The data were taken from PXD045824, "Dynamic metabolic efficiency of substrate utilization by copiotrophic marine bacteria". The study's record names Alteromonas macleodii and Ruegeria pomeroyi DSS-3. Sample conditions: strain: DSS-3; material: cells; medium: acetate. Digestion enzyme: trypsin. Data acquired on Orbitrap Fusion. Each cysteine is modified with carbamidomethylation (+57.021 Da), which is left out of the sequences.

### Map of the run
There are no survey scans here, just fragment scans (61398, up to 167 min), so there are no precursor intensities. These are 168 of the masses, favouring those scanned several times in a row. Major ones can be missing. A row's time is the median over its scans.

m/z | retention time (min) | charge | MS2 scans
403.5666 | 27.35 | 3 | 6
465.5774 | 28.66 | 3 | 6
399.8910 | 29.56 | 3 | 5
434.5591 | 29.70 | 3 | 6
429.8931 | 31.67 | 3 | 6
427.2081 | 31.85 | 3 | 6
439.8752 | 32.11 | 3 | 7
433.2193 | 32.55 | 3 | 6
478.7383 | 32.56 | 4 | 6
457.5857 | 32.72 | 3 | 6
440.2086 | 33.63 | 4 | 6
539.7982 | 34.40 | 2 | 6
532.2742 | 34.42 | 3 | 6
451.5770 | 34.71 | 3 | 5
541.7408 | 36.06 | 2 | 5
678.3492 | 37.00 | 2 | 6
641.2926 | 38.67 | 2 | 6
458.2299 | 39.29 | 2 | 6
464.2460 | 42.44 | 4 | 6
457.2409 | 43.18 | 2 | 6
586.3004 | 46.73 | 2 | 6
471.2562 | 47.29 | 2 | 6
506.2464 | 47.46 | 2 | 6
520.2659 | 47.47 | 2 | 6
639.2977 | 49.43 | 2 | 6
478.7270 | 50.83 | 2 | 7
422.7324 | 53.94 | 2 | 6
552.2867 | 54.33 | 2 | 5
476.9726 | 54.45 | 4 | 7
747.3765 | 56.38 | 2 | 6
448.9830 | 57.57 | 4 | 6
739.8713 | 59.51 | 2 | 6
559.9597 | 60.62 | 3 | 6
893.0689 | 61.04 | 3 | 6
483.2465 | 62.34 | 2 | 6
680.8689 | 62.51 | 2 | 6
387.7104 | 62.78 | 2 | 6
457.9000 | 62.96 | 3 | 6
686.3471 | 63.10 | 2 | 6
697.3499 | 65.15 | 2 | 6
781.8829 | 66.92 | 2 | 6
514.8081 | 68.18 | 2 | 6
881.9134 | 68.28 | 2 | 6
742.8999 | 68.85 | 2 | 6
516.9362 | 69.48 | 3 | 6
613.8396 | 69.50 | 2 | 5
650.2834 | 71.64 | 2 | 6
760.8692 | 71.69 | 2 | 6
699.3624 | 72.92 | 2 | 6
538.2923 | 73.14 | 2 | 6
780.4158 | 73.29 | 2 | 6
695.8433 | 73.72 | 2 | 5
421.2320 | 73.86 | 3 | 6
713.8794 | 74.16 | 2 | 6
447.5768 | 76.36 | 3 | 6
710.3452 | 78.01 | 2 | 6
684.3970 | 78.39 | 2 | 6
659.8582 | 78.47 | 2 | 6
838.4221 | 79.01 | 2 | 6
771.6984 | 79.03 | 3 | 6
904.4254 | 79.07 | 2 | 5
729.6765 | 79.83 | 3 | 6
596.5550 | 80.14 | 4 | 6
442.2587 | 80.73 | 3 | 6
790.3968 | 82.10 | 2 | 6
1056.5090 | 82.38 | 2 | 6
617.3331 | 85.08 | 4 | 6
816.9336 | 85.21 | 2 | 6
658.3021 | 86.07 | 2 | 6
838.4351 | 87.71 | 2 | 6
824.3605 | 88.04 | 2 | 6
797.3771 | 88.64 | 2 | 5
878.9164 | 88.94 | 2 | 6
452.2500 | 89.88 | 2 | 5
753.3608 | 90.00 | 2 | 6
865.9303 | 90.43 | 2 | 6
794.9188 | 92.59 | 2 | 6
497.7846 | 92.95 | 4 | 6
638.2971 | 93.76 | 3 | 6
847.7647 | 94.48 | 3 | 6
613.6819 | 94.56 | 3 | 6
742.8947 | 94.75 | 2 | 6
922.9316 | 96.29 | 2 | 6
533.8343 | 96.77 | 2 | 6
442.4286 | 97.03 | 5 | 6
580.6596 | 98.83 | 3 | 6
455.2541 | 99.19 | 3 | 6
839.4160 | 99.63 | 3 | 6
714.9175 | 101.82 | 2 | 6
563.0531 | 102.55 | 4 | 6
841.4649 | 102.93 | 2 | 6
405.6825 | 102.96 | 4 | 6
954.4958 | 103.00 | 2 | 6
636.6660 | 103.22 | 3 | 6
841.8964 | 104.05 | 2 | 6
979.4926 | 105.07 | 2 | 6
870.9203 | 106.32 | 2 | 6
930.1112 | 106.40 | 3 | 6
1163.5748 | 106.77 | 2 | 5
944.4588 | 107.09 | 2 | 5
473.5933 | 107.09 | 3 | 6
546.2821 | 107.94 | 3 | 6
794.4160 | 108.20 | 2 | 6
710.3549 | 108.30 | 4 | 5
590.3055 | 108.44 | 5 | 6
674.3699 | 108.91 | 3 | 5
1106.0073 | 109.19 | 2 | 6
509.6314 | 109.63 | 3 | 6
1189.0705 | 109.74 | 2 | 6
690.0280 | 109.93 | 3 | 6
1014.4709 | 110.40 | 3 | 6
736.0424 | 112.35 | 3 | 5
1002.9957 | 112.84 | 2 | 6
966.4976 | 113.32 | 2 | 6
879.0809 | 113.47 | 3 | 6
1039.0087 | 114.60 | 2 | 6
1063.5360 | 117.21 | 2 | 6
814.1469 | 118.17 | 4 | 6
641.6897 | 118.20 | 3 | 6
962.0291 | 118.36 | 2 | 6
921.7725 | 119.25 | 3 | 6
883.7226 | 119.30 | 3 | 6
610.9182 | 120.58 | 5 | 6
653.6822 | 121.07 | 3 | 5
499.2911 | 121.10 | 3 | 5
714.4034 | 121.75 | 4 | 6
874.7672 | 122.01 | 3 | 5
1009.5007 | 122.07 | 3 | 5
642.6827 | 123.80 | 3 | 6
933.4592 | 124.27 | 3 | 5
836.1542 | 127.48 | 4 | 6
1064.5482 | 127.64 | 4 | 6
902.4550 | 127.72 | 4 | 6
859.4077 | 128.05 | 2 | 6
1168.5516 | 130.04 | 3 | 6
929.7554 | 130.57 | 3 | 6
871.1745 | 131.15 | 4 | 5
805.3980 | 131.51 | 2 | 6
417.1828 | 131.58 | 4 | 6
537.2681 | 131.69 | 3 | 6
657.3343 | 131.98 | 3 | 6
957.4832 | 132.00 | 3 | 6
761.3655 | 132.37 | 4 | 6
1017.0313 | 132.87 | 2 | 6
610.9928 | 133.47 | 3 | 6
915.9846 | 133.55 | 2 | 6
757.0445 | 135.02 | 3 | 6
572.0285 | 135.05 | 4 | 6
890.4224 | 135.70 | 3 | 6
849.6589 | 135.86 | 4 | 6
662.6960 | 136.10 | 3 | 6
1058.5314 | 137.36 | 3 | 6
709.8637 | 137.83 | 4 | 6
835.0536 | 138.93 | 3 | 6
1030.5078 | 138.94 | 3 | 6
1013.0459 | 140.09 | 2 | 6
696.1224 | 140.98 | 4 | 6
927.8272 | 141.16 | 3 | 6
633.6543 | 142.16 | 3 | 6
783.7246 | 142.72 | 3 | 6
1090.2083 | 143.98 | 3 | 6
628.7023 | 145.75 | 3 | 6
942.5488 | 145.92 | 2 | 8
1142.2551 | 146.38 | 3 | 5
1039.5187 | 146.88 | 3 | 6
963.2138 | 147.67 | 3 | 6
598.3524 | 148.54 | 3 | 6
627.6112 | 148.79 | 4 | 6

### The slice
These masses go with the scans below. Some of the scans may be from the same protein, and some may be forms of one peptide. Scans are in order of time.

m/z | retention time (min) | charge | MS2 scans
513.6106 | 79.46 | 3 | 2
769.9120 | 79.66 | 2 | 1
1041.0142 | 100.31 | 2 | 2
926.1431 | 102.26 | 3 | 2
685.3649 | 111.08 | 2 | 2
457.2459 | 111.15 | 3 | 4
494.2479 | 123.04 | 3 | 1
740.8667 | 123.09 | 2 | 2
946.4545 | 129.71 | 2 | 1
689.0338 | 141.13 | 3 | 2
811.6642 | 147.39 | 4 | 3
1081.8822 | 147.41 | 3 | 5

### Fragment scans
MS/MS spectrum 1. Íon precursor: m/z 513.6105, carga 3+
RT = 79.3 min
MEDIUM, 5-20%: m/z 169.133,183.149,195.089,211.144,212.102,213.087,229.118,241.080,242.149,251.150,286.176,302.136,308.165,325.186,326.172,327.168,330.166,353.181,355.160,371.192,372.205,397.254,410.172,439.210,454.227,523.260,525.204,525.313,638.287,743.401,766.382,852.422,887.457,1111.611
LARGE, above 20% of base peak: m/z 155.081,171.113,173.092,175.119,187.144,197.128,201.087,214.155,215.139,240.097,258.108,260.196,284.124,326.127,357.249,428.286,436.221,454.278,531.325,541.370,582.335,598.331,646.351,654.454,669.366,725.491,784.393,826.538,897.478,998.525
Labelled peaks: y2 +LK at 260.196, y3 +H at 397.254, y4 +G at 454.278, y5 +A at 525.313, y6 +G at 582.335, y7 +S at 669.366, y8 +D at 784.393, y9 +L at 897.478, y10 +T at 998.525, y11 +I at 1111.611, b2 +GI at 171.113, y8-18 at 766.382, internal TLD at 330.166, internal IEQ-18 at 353.181, internal IEQ at 371.192
Likeliest peptide: GIEQITLDSGAGHLK, confident, 99%
Probable second peptide in the scan: AETAILAPLK, charge 2, m/z 513.81; its peaks: b2 at 201.087, b3 at 302.136, y3 at 357.249, y4 at 428.286, y5 at 541.370, y6 at 654.454, y7 at 725.491, y8 at 826.538

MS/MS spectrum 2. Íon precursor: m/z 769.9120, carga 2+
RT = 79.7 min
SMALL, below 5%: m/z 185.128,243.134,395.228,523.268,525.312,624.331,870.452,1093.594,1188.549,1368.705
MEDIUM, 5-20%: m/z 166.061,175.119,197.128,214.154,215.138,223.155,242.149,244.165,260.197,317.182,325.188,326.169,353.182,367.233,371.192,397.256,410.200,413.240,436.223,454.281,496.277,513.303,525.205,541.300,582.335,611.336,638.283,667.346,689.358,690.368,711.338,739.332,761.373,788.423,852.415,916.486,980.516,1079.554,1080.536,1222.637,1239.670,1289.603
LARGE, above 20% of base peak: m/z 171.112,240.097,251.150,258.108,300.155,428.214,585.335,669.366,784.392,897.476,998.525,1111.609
The same neutral mass as scan 1, in a different charge state and at about the same time. Recurring here: that scan's y4, y5, y6, y7, y8, y9, y10 and y11.
Labelled peaks: y2 +LK at 260.197, y3 +H at 397.256, y4 +G at 454.281, y5 +A at 525.312, y6 +G at 582.335, y7 +S at 669.366, y8 +D at 784.392, y9 +L at 897.476, y10 +T at 998.525, y11 +I at 1111.609, y12 +Q at 1239.670, y13 +E at 1368.705, b2 +GI at 171.112, b3 +E at 300.155, b4 +Q at 428.214, b5 +I at 541.300, b8 +TLD at 870.452, y10-18 at 980.516, y11-18 at 1093.594, y12-17 at 1222.637, y12-18^2 at 611.336, b4-18 at 410.200, b6-18 at 624.331, a5 at 513.303, internal IT-18 at 197.128, internal QI-28 at 214.154, internal IT at 215.138, internal HL-28 at 223.155, internal EQ-18 at 240.097, internal QI at 242.149, internal IE at 243.134, internal HL at 251.150, internal EQ at 258.108, internal IEQ-18 at 353.182, internal IEQ at 371.192
Likeliest peptide: GIEQITLDSGAGHLK, confident, 99%

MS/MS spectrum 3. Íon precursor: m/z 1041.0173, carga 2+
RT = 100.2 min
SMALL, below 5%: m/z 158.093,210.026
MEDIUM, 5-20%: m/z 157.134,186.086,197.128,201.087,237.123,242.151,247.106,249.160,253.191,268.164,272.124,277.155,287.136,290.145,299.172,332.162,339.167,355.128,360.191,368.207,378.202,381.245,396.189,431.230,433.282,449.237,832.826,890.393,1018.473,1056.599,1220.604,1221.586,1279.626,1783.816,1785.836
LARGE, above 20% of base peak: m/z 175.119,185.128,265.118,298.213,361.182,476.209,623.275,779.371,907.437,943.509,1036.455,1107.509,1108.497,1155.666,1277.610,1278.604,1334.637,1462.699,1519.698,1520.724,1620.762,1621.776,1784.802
Labelled peaks: y1 +R at 175.119, y2 +D at 290.145, y3 +A at 361.182, y4 +D at 476.209, y5 +F at 623.275, y7 +GV at 779.371, y8 +Q at 907.437, y9 +E at 1036.455, y10 +A at 1107.509, y11 +L at 1220.604, y12 +G at 1277.610, y13 +G at 1334.637, y14 +Q at 1462.699, y15 +G at 1519.698, y16 +T at 1620.762, y17 +Y at 1783.816, b2 +IA at 185.128, b3 +I at 298.213, y1-17 at 158.093, y8-17 at 890.393, y9-18 at 1018.473, a2 at 157.134, internal GQ at 186.086, internal AE at 201.087, internal YT-28 at 237.123, internal GLA at 242.151, internal YT-18 at 247.106, internal IY-28 at 249.160, internal YT at 265.118, internal IY at 277.155, internal TGQ at 287.136, internal GGLA at 299.172, internal IYT-18 at 360.191, internal IYT at 378.202, internal AIYT at 449.237, y12+i at 1278.604, y16+i at 1621.776
Likeliest peptide: IAIYTGQGGLAEQGVFDADR, confident, 99%

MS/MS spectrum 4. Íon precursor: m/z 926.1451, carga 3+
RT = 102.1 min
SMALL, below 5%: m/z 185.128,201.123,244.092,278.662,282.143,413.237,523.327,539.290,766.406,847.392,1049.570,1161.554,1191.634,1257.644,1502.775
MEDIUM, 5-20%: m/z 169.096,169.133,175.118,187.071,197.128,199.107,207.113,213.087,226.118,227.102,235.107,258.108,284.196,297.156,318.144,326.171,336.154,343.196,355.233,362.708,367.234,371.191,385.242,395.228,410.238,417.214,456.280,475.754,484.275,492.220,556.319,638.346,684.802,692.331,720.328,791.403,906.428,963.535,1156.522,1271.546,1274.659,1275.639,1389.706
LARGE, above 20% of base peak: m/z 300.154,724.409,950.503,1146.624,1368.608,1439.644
Labelled peaks: y1 +R at 175.118, y5 at 556.319, y5^2 at 278.662, y7 +PA at 724.409, y7^2 at 362.708, y9 +PE at 950.503, y9^2 at 475.754, y10 +V at 1049.570, y11 +P at 1146.624, y13 +DQ at 1389.706, b2 +SF at 235.107, b3 +T at 336.154, b12 at 1161.554, y5-17 at 539.290, y12-17 at 1257.644, b3-18 at 318.144, b4-18 at 417.214, b9-18 at 847.392, a2 at 207.113, internal APG at 226.118, internal PAQ at 297.156, internal VPE at 326.171, internal QLI at 355.233, internal PAQL at 410.238, internal PAQLI at 523.327, internal PAQLID at 638.346
Likeliest peptide: SFTVQSAGSPAQLIDQPVPEPAPGQVR, fairly confident, 90%

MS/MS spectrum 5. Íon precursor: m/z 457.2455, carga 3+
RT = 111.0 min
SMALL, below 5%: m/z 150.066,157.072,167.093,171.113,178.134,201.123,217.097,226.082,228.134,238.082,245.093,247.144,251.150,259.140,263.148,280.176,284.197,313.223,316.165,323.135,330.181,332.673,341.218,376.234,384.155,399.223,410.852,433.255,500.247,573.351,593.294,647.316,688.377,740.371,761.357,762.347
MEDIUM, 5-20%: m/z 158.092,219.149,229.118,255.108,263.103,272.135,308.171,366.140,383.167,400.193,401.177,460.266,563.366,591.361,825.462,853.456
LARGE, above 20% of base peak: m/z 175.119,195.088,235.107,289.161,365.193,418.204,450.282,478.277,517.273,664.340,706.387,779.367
Labelled peaks: y1 +R at 175.119, y2 +N at 289.161, y3 +E at 418.204, y4 +V at 517.273, y4^2 at 259.140, y5 +F at 664.340, y5^2 at 332.673, y6 +D at 779.367, b2 +HG at 195.088, b3 +I at 308.171, b4 +G at 365.193, b5 +L at 478.277, b6 +L at 591.361, b7 +D at 706.387, b8 +F at 853.456, y1-17 at 158.092, y2-17 at 272.135, y3-18 at 400.193, y3-17 at 401.177, y4-17 at 500.247, y5-17 at 647.316, y6-18 at 761.357, y6-17 at 762.347, b5-18 at 460.266, b6-18 at 573.351, b7-18 at 688.377, a2 at 167.093, a3 at 280.176, a5 at 450.282, a6 at 563.366, a8 at 825.462, internal GI at 171.113, internal LD-28 at 201.123, internal FV-28 at 219.149, internal GIG at 228.134, internal LD at 229.118, internal DF-28 at 235.107, internal FV at 247.144, internal DF at 263.103, internal IGL at 284.197, internal GIGL at 341.218, internal GLLD at 399.223
Likeliest peptide: HGIGLLDFVENR, confident, 99%

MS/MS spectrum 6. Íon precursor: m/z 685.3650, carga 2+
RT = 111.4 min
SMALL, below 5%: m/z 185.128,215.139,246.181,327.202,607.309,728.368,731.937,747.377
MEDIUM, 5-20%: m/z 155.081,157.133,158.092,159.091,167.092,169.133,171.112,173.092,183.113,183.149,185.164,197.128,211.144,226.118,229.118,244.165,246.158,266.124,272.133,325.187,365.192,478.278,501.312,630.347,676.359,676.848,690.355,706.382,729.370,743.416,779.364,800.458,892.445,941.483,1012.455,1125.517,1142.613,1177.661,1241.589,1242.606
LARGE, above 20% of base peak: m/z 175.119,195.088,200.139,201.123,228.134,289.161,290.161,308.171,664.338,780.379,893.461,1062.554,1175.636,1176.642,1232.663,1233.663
The same neutral mass as scan 5, in a different charge state and at about the same time. Recurring here: that scan's b3, b4, b5, b7, y1, y2, y5 and y6.
Labelled peaks: y1 +R at 175.119, y2 +N at 289.161, y5 +FVE at 664.338, y6 +D at 779.364, y7 +L at 892.445, y9 +GL at 1062.554, y10 +I at 1175.636, y11 +G at 1232.663, b2 +HG at 195.088, b3 +I at 308.171, b4 +G at 365.192, b5 +L at 478.278, b7 +LD at 706.382, y1-17 at 158.092, y2-17 at 272.133, b3-18 at 290.161, a2 at 167.092, prec-18^2 at 676.359, prec-17^2 at 676.848, internal GI at 171.112, internal LD-28 at 201.123, internal GIG at 228.134, internal LD at 229.118, y10+i at 1176.642, y11+i at 1233.663
Likeliest peptide: HGIGLLDFVENR, confident, 99%

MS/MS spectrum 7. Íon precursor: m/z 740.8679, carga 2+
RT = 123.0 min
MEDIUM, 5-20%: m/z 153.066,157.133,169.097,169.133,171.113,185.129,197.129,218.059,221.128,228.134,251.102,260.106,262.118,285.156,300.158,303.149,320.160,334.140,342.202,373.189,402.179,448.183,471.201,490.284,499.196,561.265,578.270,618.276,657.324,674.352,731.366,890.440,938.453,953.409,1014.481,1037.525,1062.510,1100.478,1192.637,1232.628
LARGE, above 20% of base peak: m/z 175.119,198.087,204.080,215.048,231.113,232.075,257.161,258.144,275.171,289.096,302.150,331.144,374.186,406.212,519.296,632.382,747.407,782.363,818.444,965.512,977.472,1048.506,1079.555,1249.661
Labelled peaks: y2 +QK at 275.171, y3 +M at 406.212, y4 +L at 519.296, y5 +L at 632.382, y6 +D at 747.407, y7 +A at 818.444, y8 +F at 965.512, y9 +N at 1079.555, y10 +L at 1192.637, y11 +G at 1249.661, b2 +AC at 232.075, b3 +G at 289.096, b4 +L at 402.179, y2-18 at 257.161, y2-17 at 258.144, y11-17 at 1232.628, b5-17 at 499.196, a2 at 204.080, a4 at 374.186, internal GL at 171.113, internal CG at 218.059, internal LN at 228.134, internal MQ at 260.106, internal NF at 262.118, internal GLN at 285.156, internal ADL at 300.158, internal CGL at 331.144, internal FAD at 334.140, internal DLL at 342.202, internal LMQ at 373.189, internal NFAD at 448.183
Likeliest peptide: ACGLNFADLLMQK, confident, 99%
Probable second peptide in the scan: FTALASGEVDMLAR, charge 2, m/z 740.88; its peaks: y1 at 175.119, b3 at 320.160, y4 at 490.284, y8 at 890.440, y9 at 977.472, y10 at 1048.506

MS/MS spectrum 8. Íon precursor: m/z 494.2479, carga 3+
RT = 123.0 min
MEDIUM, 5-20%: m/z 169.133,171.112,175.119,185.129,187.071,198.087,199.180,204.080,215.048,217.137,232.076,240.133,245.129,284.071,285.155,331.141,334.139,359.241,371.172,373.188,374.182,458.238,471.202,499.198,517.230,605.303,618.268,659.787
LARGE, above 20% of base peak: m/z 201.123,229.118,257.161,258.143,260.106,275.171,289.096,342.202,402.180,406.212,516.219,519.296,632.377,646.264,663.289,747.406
Same neutral mass as scan 7, at another charge and at about the same time. Shared peaks include that scan's b2, b3, b4, y2, y3, y4, y5 and y6.
Labelled peaks: y2 +QK at 275.171, y3 +M at 406.212, y4 +L at 519.296, y5 +L at 632.377, y6 +D at 747.406, b2 +AC at 232.076, b3 +G at 289.096, b4 +L at 402.180, b5 +N at 516.219, b6 +F at 663.289, y2-18 at 257.161, y2-17 at 258.143, b5-17 at 499.198, b6-17 at 646.264, a2 at 204.080, a4 at 374.182, internal GL at 171.112, internal AD at 187.071, internal DL-28 at 201.123, internal LM-28 at 217.137, internal DL at 229.118, internal LM at 245.129, internal MQ at 260.106, internal GLN at 285.155, internal CGL at 331.141, internal FAD at 334.139, internal DLL at 342.202, internal LMQ at 373.188
Likeliest peptide: ACGLNFADLLMQK, confident, 99%

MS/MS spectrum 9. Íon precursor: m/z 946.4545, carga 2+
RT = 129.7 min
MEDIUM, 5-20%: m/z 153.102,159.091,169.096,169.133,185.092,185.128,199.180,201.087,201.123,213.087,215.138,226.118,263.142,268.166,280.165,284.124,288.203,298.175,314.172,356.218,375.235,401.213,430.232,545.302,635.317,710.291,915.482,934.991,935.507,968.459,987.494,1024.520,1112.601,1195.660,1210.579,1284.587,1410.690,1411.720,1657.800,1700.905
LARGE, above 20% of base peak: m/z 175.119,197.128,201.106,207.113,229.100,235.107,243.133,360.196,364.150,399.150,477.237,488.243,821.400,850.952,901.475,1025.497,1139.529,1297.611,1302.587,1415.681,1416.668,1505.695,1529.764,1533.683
Labelled peaks: y1 +R at 175.119, y3 +PE at 401.213, y4 +S at 488.243, y5 +F at 635.317, y6 +W at 821.400, y7 +F at 968.459, y8 +G at 1025.497, y9 +N at 1139.529, y10 +Y at 1302.587, y11 +I at 1415.681, y13 +EL at 1657.800, b2 +YA at 235.107, b3 +E at 364.150, b4 +L at 477.237, y10-18 at 1284.587, a2 at 207.113, internal SP at 185.092, internal AE at 201.087, internal EL-28 at 215.138, internal EL at 243.133, internal AEL at 314.172, internal ELI at 356.218, imm. W at 159.091
Likeliest peptide: YAELIYNGFWFSPER, confident, 99%

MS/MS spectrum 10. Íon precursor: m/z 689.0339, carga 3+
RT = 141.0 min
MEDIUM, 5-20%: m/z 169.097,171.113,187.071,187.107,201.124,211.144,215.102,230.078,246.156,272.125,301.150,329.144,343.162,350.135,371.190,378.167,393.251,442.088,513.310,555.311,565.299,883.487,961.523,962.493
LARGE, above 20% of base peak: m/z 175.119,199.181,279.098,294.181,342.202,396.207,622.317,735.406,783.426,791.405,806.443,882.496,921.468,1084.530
Labelled peaks: y2 +FK at 294.181, y3 +V at 393.251, y5 +GD at 565.299, y6 +G at 622.317, y7 +I at 735.406, y8 +A at 806.443, y9 +D at 921.468, y10 +Y at 1084.530, b3 +LLD at 342.202, b8 at 783.426, b9 +V at 882.496, a2 at 199.181, internal LG at 171.113, internal DA at 187.071, internal VD-28 at 187.107, internal VD at 215.102, internal GGD at 230.078, internal GVD at 272.125, internal YD at 279.098, internal GGVD at 329.144, internal DLGG at 343.162, internal YDA at 350.135, internal GVDV at 371.190, internal VYD at 378.167
Likeliest peptide: LLDLGGVDVVYDAIGGDVFK, confident, 99%

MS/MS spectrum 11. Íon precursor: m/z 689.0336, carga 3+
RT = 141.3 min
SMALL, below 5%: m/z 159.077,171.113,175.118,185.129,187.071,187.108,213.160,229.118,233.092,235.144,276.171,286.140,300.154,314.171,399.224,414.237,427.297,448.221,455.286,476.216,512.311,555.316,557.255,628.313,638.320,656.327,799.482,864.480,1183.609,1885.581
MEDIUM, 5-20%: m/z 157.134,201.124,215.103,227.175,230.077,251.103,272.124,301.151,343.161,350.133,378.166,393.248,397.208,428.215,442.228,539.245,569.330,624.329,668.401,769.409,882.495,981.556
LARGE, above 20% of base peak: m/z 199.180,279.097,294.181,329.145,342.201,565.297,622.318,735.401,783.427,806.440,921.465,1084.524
The same precursor as scan 10 and at about the same time. The peaks in common include that scan's y2, y3, y5, y6, y7, y8, y9 and y10.
Labelled peaks: y2 +FK at 294.181, y3 +V at 393.248, y5 +GD at 565.297, y6 +G at 622.318, y7 +I at 735.401, y8 +A at 806.440, y9 +D at 921.465, y10 +Y at 1084.524, y11 +V at 1183.609, b2 +LL at 227.175, b3 +D at 342.201, b4 +L at 455.286, b5 +G at 512.311, b6 +G at 569.330, b7 +V at 668.401, b8 +D at 783.427, b9 +V at 882.495, b10 +V at 981.556, y2-18 at 276.171, b9-18 at 864.480, a2 at 199.180, internal AI-28 at 157.134, internal DA-28 at 159.077, internal LG at 171.113, internal AI at 185.129, internal DA at 187.071, internal VD-28 at 187.108, internal LD-28 at 201.124, internal VD at 215.103, internal LD at 229.118, internal GGD at 230.077, internal YD-28 at 251.103, internal GVD at 272.124, internal YD at 279.097, internal DLG at 286.140, internal DAI at 300.154, internal VDV at 314.171, internal GGVD at 329.145, internal DLGG at 343.161, internal YDA at 350.133, internal VYD at 378.166, internal LDLG at 399.224
Likeliest peptide: LLDLGGVDVVYDAIGGDVFK, confident, 99%

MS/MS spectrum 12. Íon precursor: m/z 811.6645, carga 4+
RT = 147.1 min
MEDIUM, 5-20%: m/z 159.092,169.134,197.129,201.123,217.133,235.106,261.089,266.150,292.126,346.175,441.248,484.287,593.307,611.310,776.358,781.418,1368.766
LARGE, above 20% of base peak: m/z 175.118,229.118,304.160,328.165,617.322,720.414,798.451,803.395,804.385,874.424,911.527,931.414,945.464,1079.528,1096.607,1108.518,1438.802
Labelled peaks: y4 at 484.287, y8 at 798.451, y9 +L at 911.527, y11 +NA at 1096.607, y15 at 1438.802, b9 at 931.414, y8-17 at 781.418, internal PPA at 266.150, internal PFT-18 at 328.165, internal PFT at 346.175
Likeliest peptide: GTYQDTPPAPFTLGMEVAGTINALGTGVSHLK, tentative, 60%
Probable second peptide in the scan: IDPVIEDVEDSLYAAGEAIEER, charge 3, m/z 811.73; its peaks: y1 at 175.118, b2 at 229.118, y2 at 304.160, y5 at 617.322, y8 at 874.424, y9 at 945.464, y10 at 1108.518

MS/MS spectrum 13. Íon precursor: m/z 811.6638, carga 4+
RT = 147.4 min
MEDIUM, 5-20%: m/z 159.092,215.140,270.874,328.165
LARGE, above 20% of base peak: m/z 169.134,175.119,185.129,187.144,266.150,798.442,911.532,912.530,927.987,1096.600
Labelled peaks: y8 at 798.442, y9 +L at 911.532, y11 +NA at 1096.600, y19^2 at 927.987, internal AL at 185.129, internal TL-28 at 187.144, internal TL at 215.140, internal PPA at 266.150
Likeliest peptide: GTYQDTPPAPFTLGMEVAGTINALGTGVSHLK, tentative, 60%

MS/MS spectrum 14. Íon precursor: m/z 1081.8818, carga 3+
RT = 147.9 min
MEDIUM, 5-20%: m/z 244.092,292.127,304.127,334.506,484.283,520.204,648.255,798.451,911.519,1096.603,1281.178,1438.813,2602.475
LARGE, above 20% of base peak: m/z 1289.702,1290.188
Labelled peaks: y4 at 484.283, y8 at 798.451, y9 +L at 911.519, y11 +NA at 1096.603, y15 at 1438.813, y26^2 at 1289.702, y26-17^2 at 1281.178, b3-18 at 304.127, b6-18 at 648.255, internal QD at 244.092, internal YQ at 292.127
Likeliest peptide: GTYQDTPPAPFTLGMEVAGTINALGTGVSHLK, tentative, 60%

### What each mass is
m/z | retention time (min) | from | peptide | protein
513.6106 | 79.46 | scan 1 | GIEQITLDSGAGHLK | argG
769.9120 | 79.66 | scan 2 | GIEQITLDSGAGHLK | argG
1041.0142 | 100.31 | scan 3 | IAIYTGQGGLAEQGVFDADR | Oxidoreductase, zinc-binding dehydrogenase family (Q5LP88)
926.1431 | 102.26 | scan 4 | SFTVQSAGSPAQLIDQPVPEPAPGQVR | Oxidoreductase, zinc-binding dehydrogenase family (Q5LP88)
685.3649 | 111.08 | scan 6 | HGIGLLDFVENR | argG
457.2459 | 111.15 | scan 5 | HGIGLLDFVENR | argG
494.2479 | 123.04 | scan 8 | ACGLNFADLLMQK | Oxidoreductase, zinc-binding dehydrogenase family (Q5LP88)
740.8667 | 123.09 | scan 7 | ACGLNFADLLMQK | Oxidoreductase, zinc-binding dehydrogenase family (Q5LP88)
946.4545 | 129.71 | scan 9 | YAELIYNGFWFSPER | argG
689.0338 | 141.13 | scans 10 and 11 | LLDLGGVDVVYDAIGGDVFK | Oxidoreductase, zinc-binding dehydrogenase family (Q5LP88)
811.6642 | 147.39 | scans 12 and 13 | GTYQDTPPAPFTLGMEVAGTINALGTGVSHLK (uncertain) | Oxidoreductase, zinc-binding dehydrogenase family (Q5LP88), if the peptide is right
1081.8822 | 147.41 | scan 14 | GTYQDTPPAPFTLGMEVAGTINALGTGVSHLK (uncertain) | Oxidoreductase, zinc-binding dehydrogenase family (Q5LP88), if the peptide is right

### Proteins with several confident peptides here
- Scans 1, 2, 5, 6 and 9: 3 peptides of Argininosuccinate synthase (argG, Q5LWG3). These scans cover residues 257-268, 292-306 and 313-327 of its 409 residues.
- Scans 3, 4, 7, 8, 10 and 11: 4 peptides of Oxidoreductase, zinc-binding dehydrogenase family (SPO2960, Q5LP88). These scans cover residues 3-29, 34-46, 83-102 and 197-216 of its 318 residues. Scans 12, 13 and 14 may belong here too.